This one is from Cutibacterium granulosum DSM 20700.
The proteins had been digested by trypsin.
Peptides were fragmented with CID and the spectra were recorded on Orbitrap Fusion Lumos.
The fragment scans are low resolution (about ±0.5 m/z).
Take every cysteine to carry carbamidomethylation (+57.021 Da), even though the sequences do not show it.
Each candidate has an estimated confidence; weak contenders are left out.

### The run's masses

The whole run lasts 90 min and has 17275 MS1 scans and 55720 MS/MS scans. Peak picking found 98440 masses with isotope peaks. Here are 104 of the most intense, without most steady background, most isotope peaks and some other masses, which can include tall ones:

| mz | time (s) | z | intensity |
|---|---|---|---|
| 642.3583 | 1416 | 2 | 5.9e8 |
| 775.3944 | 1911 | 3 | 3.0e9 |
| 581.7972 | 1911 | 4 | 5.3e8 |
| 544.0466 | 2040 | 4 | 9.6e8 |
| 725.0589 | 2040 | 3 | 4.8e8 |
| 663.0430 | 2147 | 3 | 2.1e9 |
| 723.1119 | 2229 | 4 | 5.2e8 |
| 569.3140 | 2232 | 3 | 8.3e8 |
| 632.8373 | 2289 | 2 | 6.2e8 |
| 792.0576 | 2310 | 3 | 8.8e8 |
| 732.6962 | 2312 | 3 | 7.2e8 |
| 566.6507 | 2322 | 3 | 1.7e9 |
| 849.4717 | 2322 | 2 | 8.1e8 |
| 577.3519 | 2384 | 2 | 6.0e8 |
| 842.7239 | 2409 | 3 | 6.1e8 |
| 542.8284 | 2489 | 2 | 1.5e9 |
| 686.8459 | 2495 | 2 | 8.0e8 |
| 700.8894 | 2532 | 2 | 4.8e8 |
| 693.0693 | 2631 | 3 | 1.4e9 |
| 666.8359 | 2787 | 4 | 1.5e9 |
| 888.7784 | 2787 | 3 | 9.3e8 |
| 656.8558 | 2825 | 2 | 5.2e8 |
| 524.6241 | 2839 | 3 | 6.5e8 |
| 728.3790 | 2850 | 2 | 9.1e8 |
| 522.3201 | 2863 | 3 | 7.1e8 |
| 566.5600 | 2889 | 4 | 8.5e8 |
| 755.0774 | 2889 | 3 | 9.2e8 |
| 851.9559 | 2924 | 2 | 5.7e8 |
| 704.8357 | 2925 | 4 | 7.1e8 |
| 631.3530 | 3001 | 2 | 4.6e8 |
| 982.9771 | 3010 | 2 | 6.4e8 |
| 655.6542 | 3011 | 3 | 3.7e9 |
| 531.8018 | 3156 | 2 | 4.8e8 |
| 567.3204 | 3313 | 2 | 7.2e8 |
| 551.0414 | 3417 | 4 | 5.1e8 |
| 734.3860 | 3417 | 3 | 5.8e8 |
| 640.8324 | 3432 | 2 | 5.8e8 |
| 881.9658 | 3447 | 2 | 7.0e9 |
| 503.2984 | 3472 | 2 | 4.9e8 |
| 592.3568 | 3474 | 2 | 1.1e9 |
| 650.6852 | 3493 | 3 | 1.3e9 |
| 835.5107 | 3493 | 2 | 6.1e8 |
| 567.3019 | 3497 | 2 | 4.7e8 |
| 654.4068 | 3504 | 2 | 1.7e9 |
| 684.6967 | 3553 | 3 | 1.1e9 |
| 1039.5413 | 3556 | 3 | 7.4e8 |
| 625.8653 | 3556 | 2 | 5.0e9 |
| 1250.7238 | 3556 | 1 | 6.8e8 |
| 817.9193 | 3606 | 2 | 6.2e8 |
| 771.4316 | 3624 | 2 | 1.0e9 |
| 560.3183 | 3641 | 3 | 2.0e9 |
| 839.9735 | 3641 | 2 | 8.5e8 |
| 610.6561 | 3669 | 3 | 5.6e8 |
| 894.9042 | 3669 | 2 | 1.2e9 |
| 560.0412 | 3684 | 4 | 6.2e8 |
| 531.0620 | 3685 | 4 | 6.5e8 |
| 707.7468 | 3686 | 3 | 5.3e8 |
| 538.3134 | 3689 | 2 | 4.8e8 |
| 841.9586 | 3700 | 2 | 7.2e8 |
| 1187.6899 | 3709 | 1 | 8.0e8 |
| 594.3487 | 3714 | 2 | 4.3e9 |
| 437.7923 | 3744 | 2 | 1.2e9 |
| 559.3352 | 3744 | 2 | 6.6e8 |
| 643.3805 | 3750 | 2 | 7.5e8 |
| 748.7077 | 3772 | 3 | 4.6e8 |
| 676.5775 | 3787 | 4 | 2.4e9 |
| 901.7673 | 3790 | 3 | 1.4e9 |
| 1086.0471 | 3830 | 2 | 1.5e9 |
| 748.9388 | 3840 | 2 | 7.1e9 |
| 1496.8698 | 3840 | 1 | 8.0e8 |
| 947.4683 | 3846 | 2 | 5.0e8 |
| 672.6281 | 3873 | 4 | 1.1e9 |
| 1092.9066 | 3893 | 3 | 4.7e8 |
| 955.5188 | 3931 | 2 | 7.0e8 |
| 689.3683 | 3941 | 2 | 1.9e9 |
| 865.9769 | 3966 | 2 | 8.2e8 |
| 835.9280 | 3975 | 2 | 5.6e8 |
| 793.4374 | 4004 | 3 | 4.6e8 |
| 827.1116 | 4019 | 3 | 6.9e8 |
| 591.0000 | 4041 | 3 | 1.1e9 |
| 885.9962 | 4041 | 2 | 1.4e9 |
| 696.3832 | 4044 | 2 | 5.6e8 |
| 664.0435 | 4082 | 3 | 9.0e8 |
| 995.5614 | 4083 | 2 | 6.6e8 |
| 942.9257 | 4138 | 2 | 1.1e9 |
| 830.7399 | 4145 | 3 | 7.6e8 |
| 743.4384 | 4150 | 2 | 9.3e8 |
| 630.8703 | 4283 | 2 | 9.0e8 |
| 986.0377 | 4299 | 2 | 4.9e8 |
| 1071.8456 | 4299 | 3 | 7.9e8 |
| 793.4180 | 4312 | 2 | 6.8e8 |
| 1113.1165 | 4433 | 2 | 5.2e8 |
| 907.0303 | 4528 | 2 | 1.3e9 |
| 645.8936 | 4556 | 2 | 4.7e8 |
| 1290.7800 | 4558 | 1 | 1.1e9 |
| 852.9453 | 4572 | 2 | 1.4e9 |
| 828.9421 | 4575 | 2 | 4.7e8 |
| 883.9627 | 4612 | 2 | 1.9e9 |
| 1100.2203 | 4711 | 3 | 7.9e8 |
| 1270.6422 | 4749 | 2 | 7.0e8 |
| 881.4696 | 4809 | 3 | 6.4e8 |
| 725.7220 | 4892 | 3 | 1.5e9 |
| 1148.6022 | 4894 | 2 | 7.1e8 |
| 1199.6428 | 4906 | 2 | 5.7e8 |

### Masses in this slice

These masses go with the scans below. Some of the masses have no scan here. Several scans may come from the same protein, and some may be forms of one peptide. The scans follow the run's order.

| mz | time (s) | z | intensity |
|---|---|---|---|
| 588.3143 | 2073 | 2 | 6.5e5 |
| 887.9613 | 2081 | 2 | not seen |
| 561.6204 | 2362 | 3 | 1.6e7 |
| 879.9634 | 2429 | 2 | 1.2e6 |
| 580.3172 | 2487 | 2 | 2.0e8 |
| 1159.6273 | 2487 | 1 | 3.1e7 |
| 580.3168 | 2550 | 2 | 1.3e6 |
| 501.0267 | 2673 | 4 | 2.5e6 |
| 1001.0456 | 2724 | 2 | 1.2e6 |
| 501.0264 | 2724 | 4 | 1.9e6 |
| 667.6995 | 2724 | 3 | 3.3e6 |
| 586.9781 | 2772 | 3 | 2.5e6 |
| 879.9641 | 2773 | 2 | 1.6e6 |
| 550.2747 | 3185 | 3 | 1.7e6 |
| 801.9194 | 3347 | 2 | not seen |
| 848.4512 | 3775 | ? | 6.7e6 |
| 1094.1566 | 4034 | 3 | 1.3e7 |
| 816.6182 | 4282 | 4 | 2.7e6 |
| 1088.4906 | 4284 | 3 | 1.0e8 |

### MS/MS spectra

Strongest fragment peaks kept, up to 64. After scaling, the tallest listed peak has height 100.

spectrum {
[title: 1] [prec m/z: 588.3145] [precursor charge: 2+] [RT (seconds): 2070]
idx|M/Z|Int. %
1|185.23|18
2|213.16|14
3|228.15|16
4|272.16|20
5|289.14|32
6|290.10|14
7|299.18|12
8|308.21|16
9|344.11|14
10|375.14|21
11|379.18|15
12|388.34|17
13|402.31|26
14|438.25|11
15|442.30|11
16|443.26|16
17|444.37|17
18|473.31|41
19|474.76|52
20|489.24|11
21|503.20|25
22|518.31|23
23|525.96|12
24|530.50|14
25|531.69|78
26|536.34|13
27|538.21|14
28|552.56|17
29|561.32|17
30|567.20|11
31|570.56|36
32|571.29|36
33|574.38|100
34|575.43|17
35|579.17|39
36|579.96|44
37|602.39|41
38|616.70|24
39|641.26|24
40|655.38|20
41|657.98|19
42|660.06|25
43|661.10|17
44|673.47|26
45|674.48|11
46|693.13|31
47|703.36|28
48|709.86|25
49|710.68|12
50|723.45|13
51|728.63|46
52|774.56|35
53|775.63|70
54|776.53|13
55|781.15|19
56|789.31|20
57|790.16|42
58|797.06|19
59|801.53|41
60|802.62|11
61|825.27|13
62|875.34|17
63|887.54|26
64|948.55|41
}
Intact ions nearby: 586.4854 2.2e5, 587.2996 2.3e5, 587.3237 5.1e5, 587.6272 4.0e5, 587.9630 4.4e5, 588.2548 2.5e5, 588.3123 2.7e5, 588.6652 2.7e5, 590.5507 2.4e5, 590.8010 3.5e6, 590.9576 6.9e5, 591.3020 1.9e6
Assignments: 289.14: y2, 402.31: y3, 473.31: y4, 574.38: y5, 673.47: y6, 801.53: y7, 948.55: y8, 474.76: y8++, 531.69: y9++, 228.15: b2, 375.14: b3, 503.20: b4, 602.39: b5, 703.36: b6, 774.56: b7, 887.54: b8, 272.16: y2-NH3, 579.17: precursor-H2O++, 575.43: y5 M+1, 674.48: y6 M+1, 802.62: y7 M+1
Best candidate: NLM(ox)QVTALNR (confident, 99%)
Source protein: Fumarate hydratase class II (fumC, A0A9X5LTD8)

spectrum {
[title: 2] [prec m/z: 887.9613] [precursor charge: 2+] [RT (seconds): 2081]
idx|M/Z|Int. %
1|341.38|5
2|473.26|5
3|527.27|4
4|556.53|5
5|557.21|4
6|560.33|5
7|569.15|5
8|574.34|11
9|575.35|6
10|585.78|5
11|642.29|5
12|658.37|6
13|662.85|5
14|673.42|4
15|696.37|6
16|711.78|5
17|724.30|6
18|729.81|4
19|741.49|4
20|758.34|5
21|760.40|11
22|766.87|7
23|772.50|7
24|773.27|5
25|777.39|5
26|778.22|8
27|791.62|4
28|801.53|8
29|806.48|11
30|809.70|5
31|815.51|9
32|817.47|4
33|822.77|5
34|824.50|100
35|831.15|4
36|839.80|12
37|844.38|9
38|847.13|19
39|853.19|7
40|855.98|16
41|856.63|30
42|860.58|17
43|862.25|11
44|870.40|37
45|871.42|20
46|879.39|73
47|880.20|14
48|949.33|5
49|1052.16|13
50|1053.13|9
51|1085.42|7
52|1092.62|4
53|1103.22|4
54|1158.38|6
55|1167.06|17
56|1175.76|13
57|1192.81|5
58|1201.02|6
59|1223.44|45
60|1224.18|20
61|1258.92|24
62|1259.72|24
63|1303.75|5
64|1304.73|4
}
Relative to scan 1, the neutral mass is about 599.29 Da heavier. Recurring here: that scan's y4, y5, y6 and y7.
Assignments: 473.26: y4, 574.34: y5, 673.42: y6, 801.53: y7, 1175.76: y10, 1303.75: y11, 696.37: b6-H2O, 1085.42: b9-NH3, 879.39: precursor-H2O++, 1304.73: y11 M+1
Best candidate: ENLDKNLM(ox)QVTALNR (confident, 99%)
Source protein: Fumarate hydratase class II (fumC, A0A9X5LTD8)

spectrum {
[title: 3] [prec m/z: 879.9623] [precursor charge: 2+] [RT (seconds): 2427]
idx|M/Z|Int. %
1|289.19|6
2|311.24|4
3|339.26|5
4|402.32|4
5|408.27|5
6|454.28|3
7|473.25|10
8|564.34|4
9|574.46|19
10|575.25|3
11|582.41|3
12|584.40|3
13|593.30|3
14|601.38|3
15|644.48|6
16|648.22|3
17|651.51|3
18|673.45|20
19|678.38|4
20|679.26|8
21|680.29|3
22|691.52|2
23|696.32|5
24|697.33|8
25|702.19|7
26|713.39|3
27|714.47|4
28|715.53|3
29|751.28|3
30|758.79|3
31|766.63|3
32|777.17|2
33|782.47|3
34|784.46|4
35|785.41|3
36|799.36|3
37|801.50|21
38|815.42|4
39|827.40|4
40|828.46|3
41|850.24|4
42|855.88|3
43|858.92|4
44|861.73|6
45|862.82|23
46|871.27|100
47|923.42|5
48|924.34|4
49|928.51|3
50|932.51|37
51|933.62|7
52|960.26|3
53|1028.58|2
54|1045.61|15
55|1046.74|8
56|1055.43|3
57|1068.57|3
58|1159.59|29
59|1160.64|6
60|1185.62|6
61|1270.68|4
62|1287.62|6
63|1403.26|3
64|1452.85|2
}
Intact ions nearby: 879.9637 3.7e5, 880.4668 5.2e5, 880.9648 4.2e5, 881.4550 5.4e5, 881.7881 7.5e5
Relative to scan 2, this peptide measures about 16.00 Da lighter. Recurring here: scan 2's y4, y5, y6 and y7. Moved by the same mass: that scan's y10 to 1159.59.
Assignments: 289.19: y2, 402.32: y3, 473.25: y4, 574.46: y5, 673.45: y6, 801.50: y7, 932.51: y8, 1045.61: y9, 1159.59: y10, 815.42: y14++, 714.47: b6, 827.40: b7, 1185.62: b10, 784.46: y7-NH3, 1028.58: y9-NH3, 1270.68: y11-NH3, 339.26: b3-H2O, 454.28: b4-H2O, 582.41: b5-H2O, 696.32: b6-H2O, 697.33: b6-NH3, 1068.57: b9-H2O, 1452.85: b13-H2O, 871.27: precursor-H2O++, 933.62: y8 M+1, 1046.74: y9 M+1, 1160.64: y10 M+1
Best candidate: ENLDKNLMQVTALNR (confident, 99%)
Source protein: Fumarate hydratase class II (fumC, A0A9X5LTD8)

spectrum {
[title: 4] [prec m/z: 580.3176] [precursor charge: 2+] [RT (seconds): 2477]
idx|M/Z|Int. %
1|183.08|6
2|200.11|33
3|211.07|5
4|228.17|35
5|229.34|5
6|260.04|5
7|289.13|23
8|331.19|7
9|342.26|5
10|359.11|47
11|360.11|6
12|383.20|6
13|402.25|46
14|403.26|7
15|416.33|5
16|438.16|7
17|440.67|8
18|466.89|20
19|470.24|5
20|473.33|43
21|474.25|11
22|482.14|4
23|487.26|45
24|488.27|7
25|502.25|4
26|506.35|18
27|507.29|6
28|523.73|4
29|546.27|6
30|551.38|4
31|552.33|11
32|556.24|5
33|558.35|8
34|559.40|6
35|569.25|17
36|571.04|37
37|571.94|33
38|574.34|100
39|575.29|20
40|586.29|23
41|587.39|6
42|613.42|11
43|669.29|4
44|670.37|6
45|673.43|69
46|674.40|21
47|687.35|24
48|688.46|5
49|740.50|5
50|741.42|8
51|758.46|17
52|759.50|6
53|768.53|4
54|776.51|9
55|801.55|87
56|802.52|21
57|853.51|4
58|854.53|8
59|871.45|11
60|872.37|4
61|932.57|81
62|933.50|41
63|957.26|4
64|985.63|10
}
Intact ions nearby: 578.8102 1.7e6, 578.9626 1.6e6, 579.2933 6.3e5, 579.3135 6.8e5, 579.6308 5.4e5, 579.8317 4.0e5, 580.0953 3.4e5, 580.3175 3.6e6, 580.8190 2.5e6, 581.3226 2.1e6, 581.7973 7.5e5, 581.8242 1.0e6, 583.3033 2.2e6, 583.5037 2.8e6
Compared with scan 1, this peptide measures about 15.99 Da lighter. The peaks in common include scan 1's b2, y2, y3, y4, y5, y6 and y7. Moved by the same mass: scan 1's b3 to 359.11, b4 to 487.26, b5 to 586.29, b6 to 687.35, b7 to 758.46.
Assignments: 289.13: y2, 402.25: y3, 473.33: y4, 574.34: y5, 673.43: y6, 801.55: y7, 932.57: y8, 466.89: y8++, 228.17: b2, 359.11: b3, 487.26: b4, 586.29: b5, 687.35: b6, 758.46: b7, 871.45: b8, 985.63: b9, 556.24: y5-H2O, 211.07: b2-NH3, 342.26: b3-NH3, 470.24: b4-NH3, 569.25: b5-NH3, 669.29: b6-H2O, 670.37: b6-NH3, 740.50: b7-H2O, 741.42: b7-NH3, 853.51: b8-H2O, 854.53: b8-NH3, 200.11: a2, 331.19: a3, 558.35: a5, 571.04: precursor-H2O++, 360.11: b3 M+1, 403.26: y3 M+1, 474.25: y4 M+1, 488.27: b4 M+1, 575.29: y5 M+1, 587.39: b5 M+1, 674.40: y6 M+1, 688.46: b6 M+1, 759.50: b7 M+1, 802.52: y7 M+1, 872.37: b8 M+1, 933.50: y8 M+1
Best candidate: NLMQVTALNR (confident, 99%)
Source protein: Fumarate hydratase class II (fumC, A0A9X5LTD8)

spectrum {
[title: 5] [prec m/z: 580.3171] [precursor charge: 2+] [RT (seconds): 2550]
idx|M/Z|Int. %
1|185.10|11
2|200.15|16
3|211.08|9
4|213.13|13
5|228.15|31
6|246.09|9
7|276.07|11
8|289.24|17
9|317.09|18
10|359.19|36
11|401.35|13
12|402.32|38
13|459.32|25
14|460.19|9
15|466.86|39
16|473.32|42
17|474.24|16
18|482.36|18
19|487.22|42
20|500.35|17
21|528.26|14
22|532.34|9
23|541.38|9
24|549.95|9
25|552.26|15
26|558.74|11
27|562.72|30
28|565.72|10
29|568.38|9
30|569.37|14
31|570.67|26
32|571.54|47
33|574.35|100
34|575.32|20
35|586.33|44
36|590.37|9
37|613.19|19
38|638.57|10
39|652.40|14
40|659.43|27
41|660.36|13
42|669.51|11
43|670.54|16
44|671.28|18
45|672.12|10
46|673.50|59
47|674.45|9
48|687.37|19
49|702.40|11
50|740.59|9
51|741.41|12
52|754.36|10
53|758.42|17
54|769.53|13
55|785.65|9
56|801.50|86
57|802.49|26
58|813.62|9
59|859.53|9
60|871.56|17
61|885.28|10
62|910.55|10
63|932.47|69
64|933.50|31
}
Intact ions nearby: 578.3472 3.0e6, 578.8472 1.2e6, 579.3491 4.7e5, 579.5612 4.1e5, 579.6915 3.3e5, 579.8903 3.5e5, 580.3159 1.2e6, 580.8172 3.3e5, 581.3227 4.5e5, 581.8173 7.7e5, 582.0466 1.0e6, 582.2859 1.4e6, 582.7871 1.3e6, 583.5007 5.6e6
The same precursor as scan 4. Recurring here: that scan's y2, y3, y4, y5, y6, y7, y8 and y8++.
Assignments: 289.24: y2, 402.32: y3, 473.32: y4, 574.35: y5, 673.50: y6, 801.50: y7, 401.35: y7++, 932.47: y8, 466.86: y8++, 228.15: b2, 359.19: b3, 487.22: b4, 586.33: b5, 687.37: b6, 758.42: b7, 871.56: b8, 211.08: b2-NH3, 568.38: b5-H2O, 741.41: b7-NH3, 200.15: a2, 459.32: a4, 571.54: precursor-H2O++, 474.24: y4 M+1, 575.32: y5 M+1, 674.45: y6 M+1, 802.49: y7 M+1, 933.50: y8 M+1
Best candidate: NLMQVTALNR (confident, 99%)
Source protein: Fumarate hydratase class II (fumC, A0A9X5LTD8)

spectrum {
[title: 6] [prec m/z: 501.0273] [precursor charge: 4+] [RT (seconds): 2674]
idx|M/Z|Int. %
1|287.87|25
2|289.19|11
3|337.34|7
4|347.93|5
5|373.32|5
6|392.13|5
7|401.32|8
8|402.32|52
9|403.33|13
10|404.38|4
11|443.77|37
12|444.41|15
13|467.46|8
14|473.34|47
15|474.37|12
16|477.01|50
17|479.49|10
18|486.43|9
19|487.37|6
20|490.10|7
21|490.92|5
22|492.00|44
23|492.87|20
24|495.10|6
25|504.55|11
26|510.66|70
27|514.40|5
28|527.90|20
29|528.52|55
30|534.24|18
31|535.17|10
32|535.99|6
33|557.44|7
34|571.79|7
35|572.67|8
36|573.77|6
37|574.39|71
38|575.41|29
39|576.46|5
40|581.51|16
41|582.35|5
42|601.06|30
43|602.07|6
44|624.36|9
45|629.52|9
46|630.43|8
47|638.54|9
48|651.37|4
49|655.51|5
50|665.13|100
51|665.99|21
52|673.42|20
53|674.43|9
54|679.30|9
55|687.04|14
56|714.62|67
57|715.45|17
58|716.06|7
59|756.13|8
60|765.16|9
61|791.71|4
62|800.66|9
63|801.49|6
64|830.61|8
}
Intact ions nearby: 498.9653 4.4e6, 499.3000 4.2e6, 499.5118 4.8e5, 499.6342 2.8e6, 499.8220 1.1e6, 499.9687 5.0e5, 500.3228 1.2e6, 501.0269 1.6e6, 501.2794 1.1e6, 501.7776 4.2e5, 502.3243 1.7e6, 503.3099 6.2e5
Relative to scan 3, the neutral mass is about 242.17 Da heavier. Shared peaks include scan 3's y2, y3, y4, y5 and y6.
Assignments: 289.19: y2, 402.32: y3, 473.34: y4, 574.39: y5, 287.87: y5++, 673.42: y6, 337.34: y6++, 486.43: b4, 601.06: b10++, 665.13: b11++, 443.77: b11+++, 714.62: b12++, 477.01: b12+++, 765.16: b13++, 510.66: b13+++, 800.66: b14++, 557.44: y5-NH3, 655.51: y6-H2O, 756.13: b13-H2O++, 401.32: y7++ or b10+++, 403.33: y3 M+1, 474.37: y4 M+1, 575.41: y5 M+1, 674.43: y6 M+1
Best candidate: IKEN(deam)LDKNLMQVTALNR (likely, 65%); alternatively IKENLDKN(deam)LMQVTALNR (unlikely, 25%)
Source protein: Fumarate hydratase class II (fumC, A0A9X5LTD8)

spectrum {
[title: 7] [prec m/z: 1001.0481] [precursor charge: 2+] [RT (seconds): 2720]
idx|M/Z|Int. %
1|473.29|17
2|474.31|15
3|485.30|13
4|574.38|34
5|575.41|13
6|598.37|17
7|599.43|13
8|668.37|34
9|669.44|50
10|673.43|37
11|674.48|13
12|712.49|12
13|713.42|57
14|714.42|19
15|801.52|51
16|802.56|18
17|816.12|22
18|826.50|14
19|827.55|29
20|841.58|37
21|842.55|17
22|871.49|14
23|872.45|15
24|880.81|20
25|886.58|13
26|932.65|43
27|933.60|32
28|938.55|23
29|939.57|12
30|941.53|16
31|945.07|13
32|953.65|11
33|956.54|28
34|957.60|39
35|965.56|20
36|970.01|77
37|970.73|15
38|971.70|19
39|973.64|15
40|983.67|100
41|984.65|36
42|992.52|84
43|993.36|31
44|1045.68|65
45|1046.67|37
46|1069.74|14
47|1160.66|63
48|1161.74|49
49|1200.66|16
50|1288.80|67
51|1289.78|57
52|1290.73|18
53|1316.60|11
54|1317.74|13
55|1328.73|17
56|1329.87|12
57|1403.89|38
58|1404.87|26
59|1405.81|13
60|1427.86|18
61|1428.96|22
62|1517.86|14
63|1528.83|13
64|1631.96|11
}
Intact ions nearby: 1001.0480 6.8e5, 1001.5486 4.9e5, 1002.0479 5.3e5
Relative to scan 3, the neutral mass is about 242.17 Da heavier. Recurring here: scan 3's y4, y5, y6, y7, y8 and y9. Shifted by that mass: that scan's b6 to 956.54 (b8 here), b7 to 1069.74 (b9 here), b10 to 1427.86 (b12 here).
Assignments: 473.29: y4, 574.38: y5, 673.43: y6, 801.52: y7, 932.65: y8, 1045.68: y9, 1160.66: y10, 1288.80: y11, 1403.89: y12, 816.12: y14++, 485.30: b4, 598.37: b5, 713.42: b6, 841.58: b7, 956.54: b8, 1069.74: b9, 1200.66: b10, 1328.73: b11, 1427.86: b12, 1528.83: b13, 938.55: b8-H2O, 992.52: precursor-H2O++, 575.41: y5 M+1, 674.48: y6 M+1, 714.42: b6 M+1, 802.56: y7 M+1, 842.55: b7 M+1, 933.60: y8 M+1, 1046.67: y9 M+1, 1161.74: y10 M+1, 1289.78: y11 M+1, 1329.87: b11 M+1, 1404.87: y12 M+1
Best candidate: IKENLDKN(deam)LMQVTALNR (confident, 99%)
Source protein: Fumarate hydratase class II (fumC, A0A9X5LTD8)

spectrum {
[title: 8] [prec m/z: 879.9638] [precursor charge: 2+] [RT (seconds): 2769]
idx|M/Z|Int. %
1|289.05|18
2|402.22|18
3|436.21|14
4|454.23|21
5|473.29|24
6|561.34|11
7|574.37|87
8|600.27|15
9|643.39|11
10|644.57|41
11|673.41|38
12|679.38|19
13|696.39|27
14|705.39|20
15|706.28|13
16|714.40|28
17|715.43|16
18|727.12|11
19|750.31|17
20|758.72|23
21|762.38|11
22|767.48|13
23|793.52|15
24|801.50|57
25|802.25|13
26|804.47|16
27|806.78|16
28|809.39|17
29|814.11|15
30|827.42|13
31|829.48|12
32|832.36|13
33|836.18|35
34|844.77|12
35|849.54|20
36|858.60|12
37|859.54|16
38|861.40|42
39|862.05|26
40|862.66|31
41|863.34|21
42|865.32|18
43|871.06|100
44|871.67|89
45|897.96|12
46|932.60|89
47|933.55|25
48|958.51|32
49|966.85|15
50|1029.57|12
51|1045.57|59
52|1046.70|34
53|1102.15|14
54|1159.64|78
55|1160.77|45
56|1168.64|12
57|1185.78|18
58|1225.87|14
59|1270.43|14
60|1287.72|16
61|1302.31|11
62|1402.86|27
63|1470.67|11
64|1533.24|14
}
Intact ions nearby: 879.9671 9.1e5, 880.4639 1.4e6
Same precursor as scan 3, but 6 min later. The peaks in common include that scan's y3, y4, y5, y6, y7, y8, y9 and y10.
Assignments: 289.05: y2, 402.22: y3, 473.29: y4, 574.37: y5, 673.41: y6, 801.50: y7, 932.60: y8, 1045.57: y9, 1159.64: y10, 1287.72: y11, 644.57: y11++, 1402.86: y12, 758.72: y13++, 600.27: b5, 714.40: b6, 827.42: b7, 958.51: b8, 1185.78: b10, 679.38: b12++, 1470.67: b13, 454.23: b4-H2O, 696.39: b6-H2O, 809.39: b7-H2O, 1168.64: b10-NH3, 871.06: precursor-H2O++, 715.43: b6 M+1, 933.55: y8 M+1, 1046.70: y9 M+1, 1160.77: y10 M+1
Best candidate: ENLDKNLMQVTALNR (confident, 99%)
Source protein: Fumarate hydratase class II (fumC, A0A9X5LTD8)

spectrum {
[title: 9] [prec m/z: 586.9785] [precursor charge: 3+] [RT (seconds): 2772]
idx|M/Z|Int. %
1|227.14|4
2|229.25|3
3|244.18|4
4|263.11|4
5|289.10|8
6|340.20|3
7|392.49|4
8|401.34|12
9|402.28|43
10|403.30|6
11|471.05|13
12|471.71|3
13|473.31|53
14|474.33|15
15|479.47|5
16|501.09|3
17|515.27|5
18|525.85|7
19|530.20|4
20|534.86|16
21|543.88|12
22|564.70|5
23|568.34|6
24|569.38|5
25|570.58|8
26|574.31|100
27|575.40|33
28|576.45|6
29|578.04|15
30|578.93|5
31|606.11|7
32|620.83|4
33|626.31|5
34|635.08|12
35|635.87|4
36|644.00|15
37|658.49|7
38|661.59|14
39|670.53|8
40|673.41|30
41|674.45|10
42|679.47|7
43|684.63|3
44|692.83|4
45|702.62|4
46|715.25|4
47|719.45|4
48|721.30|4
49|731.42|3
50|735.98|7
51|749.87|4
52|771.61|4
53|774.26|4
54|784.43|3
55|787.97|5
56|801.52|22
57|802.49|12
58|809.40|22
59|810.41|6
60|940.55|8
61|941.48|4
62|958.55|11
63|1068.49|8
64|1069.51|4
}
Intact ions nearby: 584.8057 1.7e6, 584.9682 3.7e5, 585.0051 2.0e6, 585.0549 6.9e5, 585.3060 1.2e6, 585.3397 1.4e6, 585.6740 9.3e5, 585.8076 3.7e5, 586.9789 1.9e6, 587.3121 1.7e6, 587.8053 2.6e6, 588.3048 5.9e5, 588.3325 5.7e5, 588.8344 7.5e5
Same neutral mass as scan 8, at another charge and at about the same time. The peaks in common include scan 8's b8, b12++, y2, y3, y4, y5, y6 and y7.
Assignments: 289.10: y2, 402.28: y3, 473.31: y4, 574.31: y5, 673.41: y6, 801.52: y7, 401.34: y7++, 244.18: b2, 958.55: b8, 543.88: b9++, 644.00: b11++, 679.47: b12++, 735.98: b13++, 340.20: b3-NH3, 809.40: b7-H2O, 940.55: b8-H2O, 1068.49: b9-H2O, 534.86: b9-H2O++, 635.08: b11-H2O++, 670.53: b12-H2O++, 403.30: y3 M+1, 474.33: y4 M+1, 575.40: y5 M+1, 674.45: y6 M+1, 802.49: y7 M+1
Best candidate: ENLDKNLMQVTALNR (confident, 99%)
Source protein: Fumarate hydratase class II (fumC, A0A9X5LTD8)

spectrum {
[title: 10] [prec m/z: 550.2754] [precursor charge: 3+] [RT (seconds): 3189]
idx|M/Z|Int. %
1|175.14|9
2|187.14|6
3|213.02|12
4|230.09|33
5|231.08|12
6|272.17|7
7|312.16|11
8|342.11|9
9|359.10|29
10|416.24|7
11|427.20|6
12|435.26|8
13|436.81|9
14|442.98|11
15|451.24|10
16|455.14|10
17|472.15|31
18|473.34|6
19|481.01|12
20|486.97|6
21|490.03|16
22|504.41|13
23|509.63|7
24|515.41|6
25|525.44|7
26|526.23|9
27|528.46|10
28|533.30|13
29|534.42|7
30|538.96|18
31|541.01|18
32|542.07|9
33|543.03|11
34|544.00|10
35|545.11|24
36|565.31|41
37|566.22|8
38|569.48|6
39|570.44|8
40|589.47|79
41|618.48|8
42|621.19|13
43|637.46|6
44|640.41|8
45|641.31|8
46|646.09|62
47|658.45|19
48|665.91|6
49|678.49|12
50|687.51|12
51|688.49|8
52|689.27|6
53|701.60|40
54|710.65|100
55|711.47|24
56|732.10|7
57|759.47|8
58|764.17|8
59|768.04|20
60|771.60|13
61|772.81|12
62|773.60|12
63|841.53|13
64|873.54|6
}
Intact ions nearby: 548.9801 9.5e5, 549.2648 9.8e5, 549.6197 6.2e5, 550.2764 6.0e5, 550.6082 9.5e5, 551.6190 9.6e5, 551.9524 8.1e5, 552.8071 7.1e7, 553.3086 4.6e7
Assignments: 175.14: y1, 451.24: y3, 565.31: y4, 678.49: y5, 841.53: y6, 490.03: y7++, 589.47: y9++, 646.09: y10++, 710.65: y11++, 768.04: y12++, 230.09: b2, 359.10: b3, 472.15: b4, 543.03: b9++, 701.60: y11-H2O++, 213.02: b2-NH3, 342.11: b3-NH3, 455.14: b4-NH3, 526.23: b5-NH3, 473.34: b4 M+1, 566.22: y4 M+1
Best candidate: NDELAQHYLNYLR (confident, 99%)
Source protein: Protein tyrosine/serine phosphatase (H641_01628, U1F2E2)

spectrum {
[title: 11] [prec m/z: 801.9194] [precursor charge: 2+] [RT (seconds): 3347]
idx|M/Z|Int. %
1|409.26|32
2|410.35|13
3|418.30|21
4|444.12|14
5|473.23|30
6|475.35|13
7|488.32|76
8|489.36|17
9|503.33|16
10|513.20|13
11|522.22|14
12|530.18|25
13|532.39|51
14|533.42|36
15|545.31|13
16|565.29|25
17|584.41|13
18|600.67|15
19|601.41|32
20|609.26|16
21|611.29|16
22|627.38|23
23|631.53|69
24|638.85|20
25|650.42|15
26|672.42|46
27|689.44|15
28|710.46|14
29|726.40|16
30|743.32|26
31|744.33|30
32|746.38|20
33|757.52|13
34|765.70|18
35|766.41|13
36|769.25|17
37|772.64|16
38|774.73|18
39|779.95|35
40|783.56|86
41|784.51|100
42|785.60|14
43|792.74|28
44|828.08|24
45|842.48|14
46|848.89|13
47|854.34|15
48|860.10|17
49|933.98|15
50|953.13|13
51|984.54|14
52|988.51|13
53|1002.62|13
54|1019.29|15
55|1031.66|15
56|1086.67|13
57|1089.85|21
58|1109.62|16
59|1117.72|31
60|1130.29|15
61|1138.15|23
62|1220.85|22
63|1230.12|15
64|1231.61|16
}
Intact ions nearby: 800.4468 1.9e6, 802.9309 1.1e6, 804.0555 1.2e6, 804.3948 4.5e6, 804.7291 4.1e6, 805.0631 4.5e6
Assignments: 473.23: y4, 601.41: y5, 672.42: y6, 743.32: y7, 1117.72: y10, 1002.62: b10, 584.41: y5-NH3, 726.40: y7-NH3, 842.48: b8-H2O, 984.54: b10-H2O
Best candidate: LATSINEMAAQLQGR (probable, 90%)
Source protein: Sensor histidine kinase MtrB (H641_02302, U1GM65)

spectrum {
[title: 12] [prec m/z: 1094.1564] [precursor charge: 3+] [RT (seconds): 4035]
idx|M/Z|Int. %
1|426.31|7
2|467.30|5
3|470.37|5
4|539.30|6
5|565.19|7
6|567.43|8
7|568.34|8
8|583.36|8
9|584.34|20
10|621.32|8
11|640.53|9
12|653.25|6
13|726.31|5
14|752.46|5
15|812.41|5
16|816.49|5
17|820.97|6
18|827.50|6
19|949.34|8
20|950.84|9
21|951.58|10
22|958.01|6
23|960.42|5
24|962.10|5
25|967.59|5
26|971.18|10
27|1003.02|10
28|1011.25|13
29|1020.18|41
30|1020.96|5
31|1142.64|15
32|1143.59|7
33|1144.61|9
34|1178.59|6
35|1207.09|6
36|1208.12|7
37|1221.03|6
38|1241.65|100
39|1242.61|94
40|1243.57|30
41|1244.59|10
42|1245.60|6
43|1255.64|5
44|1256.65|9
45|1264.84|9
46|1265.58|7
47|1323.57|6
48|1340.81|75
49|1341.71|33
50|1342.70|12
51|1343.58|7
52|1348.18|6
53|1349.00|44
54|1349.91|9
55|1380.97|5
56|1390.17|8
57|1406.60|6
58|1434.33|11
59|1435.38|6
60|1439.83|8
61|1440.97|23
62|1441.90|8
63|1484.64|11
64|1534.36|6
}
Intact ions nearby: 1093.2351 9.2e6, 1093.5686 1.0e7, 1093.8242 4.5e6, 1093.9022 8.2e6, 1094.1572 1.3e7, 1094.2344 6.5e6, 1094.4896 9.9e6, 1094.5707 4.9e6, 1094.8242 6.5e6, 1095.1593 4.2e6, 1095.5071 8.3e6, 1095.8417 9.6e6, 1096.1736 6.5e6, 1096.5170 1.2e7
Assignments: 726.31: y7, 827.50: y8, 1144.61: y11, 1241.65: y12, 621.32: y12++, 1340.81: y13, 1439.83: y14, 949.34: b10, 1264.84: b13, 1020.18: b19++, 583.36: b6-H2O, 640.53: b7-H2O, 1011.25: b19-H2O++, 1242.61: y12 M+1, 1341.71: y13 M+1
Best candidate: ESALTVGGM(ox)SAEDFDKWVVPADMTHPSAAED as its M+1 isotope (likely, 80%)
Source protein: Fumarate hydratase class II (fumC, A0A9X5LTD8), if the peptide is right

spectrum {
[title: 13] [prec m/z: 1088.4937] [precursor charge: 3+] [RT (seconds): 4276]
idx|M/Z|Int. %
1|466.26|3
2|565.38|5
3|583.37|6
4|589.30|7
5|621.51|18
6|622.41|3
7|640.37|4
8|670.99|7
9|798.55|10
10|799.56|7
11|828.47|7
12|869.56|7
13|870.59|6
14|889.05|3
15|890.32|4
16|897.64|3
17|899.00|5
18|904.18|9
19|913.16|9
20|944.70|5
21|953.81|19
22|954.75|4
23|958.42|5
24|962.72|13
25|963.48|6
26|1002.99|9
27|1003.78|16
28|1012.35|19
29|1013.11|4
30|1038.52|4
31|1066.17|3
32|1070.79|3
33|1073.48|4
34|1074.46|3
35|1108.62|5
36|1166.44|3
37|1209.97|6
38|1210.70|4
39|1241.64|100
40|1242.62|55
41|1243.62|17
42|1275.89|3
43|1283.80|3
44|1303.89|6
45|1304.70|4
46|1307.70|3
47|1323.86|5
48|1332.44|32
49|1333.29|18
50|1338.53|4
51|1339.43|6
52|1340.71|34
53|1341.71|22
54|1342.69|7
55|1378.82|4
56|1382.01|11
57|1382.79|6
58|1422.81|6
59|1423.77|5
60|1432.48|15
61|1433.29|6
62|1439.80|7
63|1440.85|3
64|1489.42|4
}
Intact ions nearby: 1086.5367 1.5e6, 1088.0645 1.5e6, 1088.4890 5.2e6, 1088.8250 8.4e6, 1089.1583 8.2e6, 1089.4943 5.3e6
Assignments: 589.30: y6, 958.42: y9, 1073.48: y10, 1241.64: y12, 621.51: y12++, 1340.71: y13, 1439.80: y14, 1066.17: y19++, 1303.89: y24++, 1332.44: y25++, 1382.01: y26++, 1432.48: y27++, 913.16: b17++, 962.72: b18++, 1012.35: b19++, 583.37: b6-H2O, 640.37: b7-H2O, 828.47: b9-H2O, 904.18: b17-H2O++, 1002.99: b19-H2O++, 1074.46: y10 M+1, 1242.62: y12 M+1, 1341.71: y13 M+1, 1440.85: y14 M+1
Best candidate: ESALTVGGMSAEDFDKWVVPADMTHPSAAED (probable, 90%)
Source protein: Fumarate hydratase class II (fumC, A0A9X5LTD8)

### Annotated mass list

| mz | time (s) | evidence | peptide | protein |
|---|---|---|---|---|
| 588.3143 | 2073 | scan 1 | NLM(ox)QVTALNR | fumC |
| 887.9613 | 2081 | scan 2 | ENLDKNLM(ox)QVTALNR | fumC |
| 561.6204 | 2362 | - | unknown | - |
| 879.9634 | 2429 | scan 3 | ENLDKNLMQVTALNR | fumC |
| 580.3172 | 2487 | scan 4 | NLMQVTALNR | fumC |
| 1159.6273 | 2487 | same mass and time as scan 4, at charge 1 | NLMQVTALNR | fumC |
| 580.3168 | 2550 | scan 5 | NLMQVTALNR | fumC |
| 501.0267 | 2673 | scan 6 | IKEN(deam)LDKNLMQVTALNR (site uncertain) | fumC |
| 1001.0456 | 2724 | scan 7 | IKENLDKN(deam)LMQVTALNR | fumC |
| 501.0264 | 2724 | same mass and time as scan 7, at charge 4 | IKENLDKN(deam)LMQVTALNR | fumC |
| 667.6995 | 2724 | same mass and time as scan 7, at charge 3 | IKENLDKN(deam)LMQVTALNR | fumC |
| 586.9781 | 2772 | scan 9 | ENLDKNLMQVTALNR | fumC |
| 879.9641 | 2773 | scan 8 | ENLDKNLMQVTALNR | fumC |
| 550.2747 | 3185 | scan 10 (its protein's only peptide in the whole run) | NDELAQHYLNYLR | Protein tyrosine/serine phosphatase (U1F2E2) (rests on one peptide) |
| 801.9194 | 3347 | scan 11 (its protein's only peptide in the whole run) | LATSINEMAAQLQGR | Sensor histidine kinase MtrB (U1GM65) (rests on one peptide) |
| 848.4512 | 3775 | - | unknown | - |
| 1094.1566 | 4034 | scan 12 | ESALTVGGM(ox)SAEDFDKWVVPADMTHPSAAED as its M+1 isotope (uncertain) | fumC, if the peptide is right |
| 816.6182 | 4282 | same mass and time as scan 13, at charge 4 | ESALTVGGMSAEDFDKWVVPADMTHPSAAED | fumC |
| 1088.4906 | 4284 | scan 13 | ESALTVGGMSAEDFDKWVVPADMTHPSAAED | fumC |

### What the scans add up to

- Scans 1, 2, 3, 4, 5, 6, 7, 8, 9 and 13: 4 peptides of Fumarate hydratase class II (fumC, A0A9X5LTD8). These scans cover residues 400-416 and 439-469 of its 469 residues. Scan 12 may belong here too.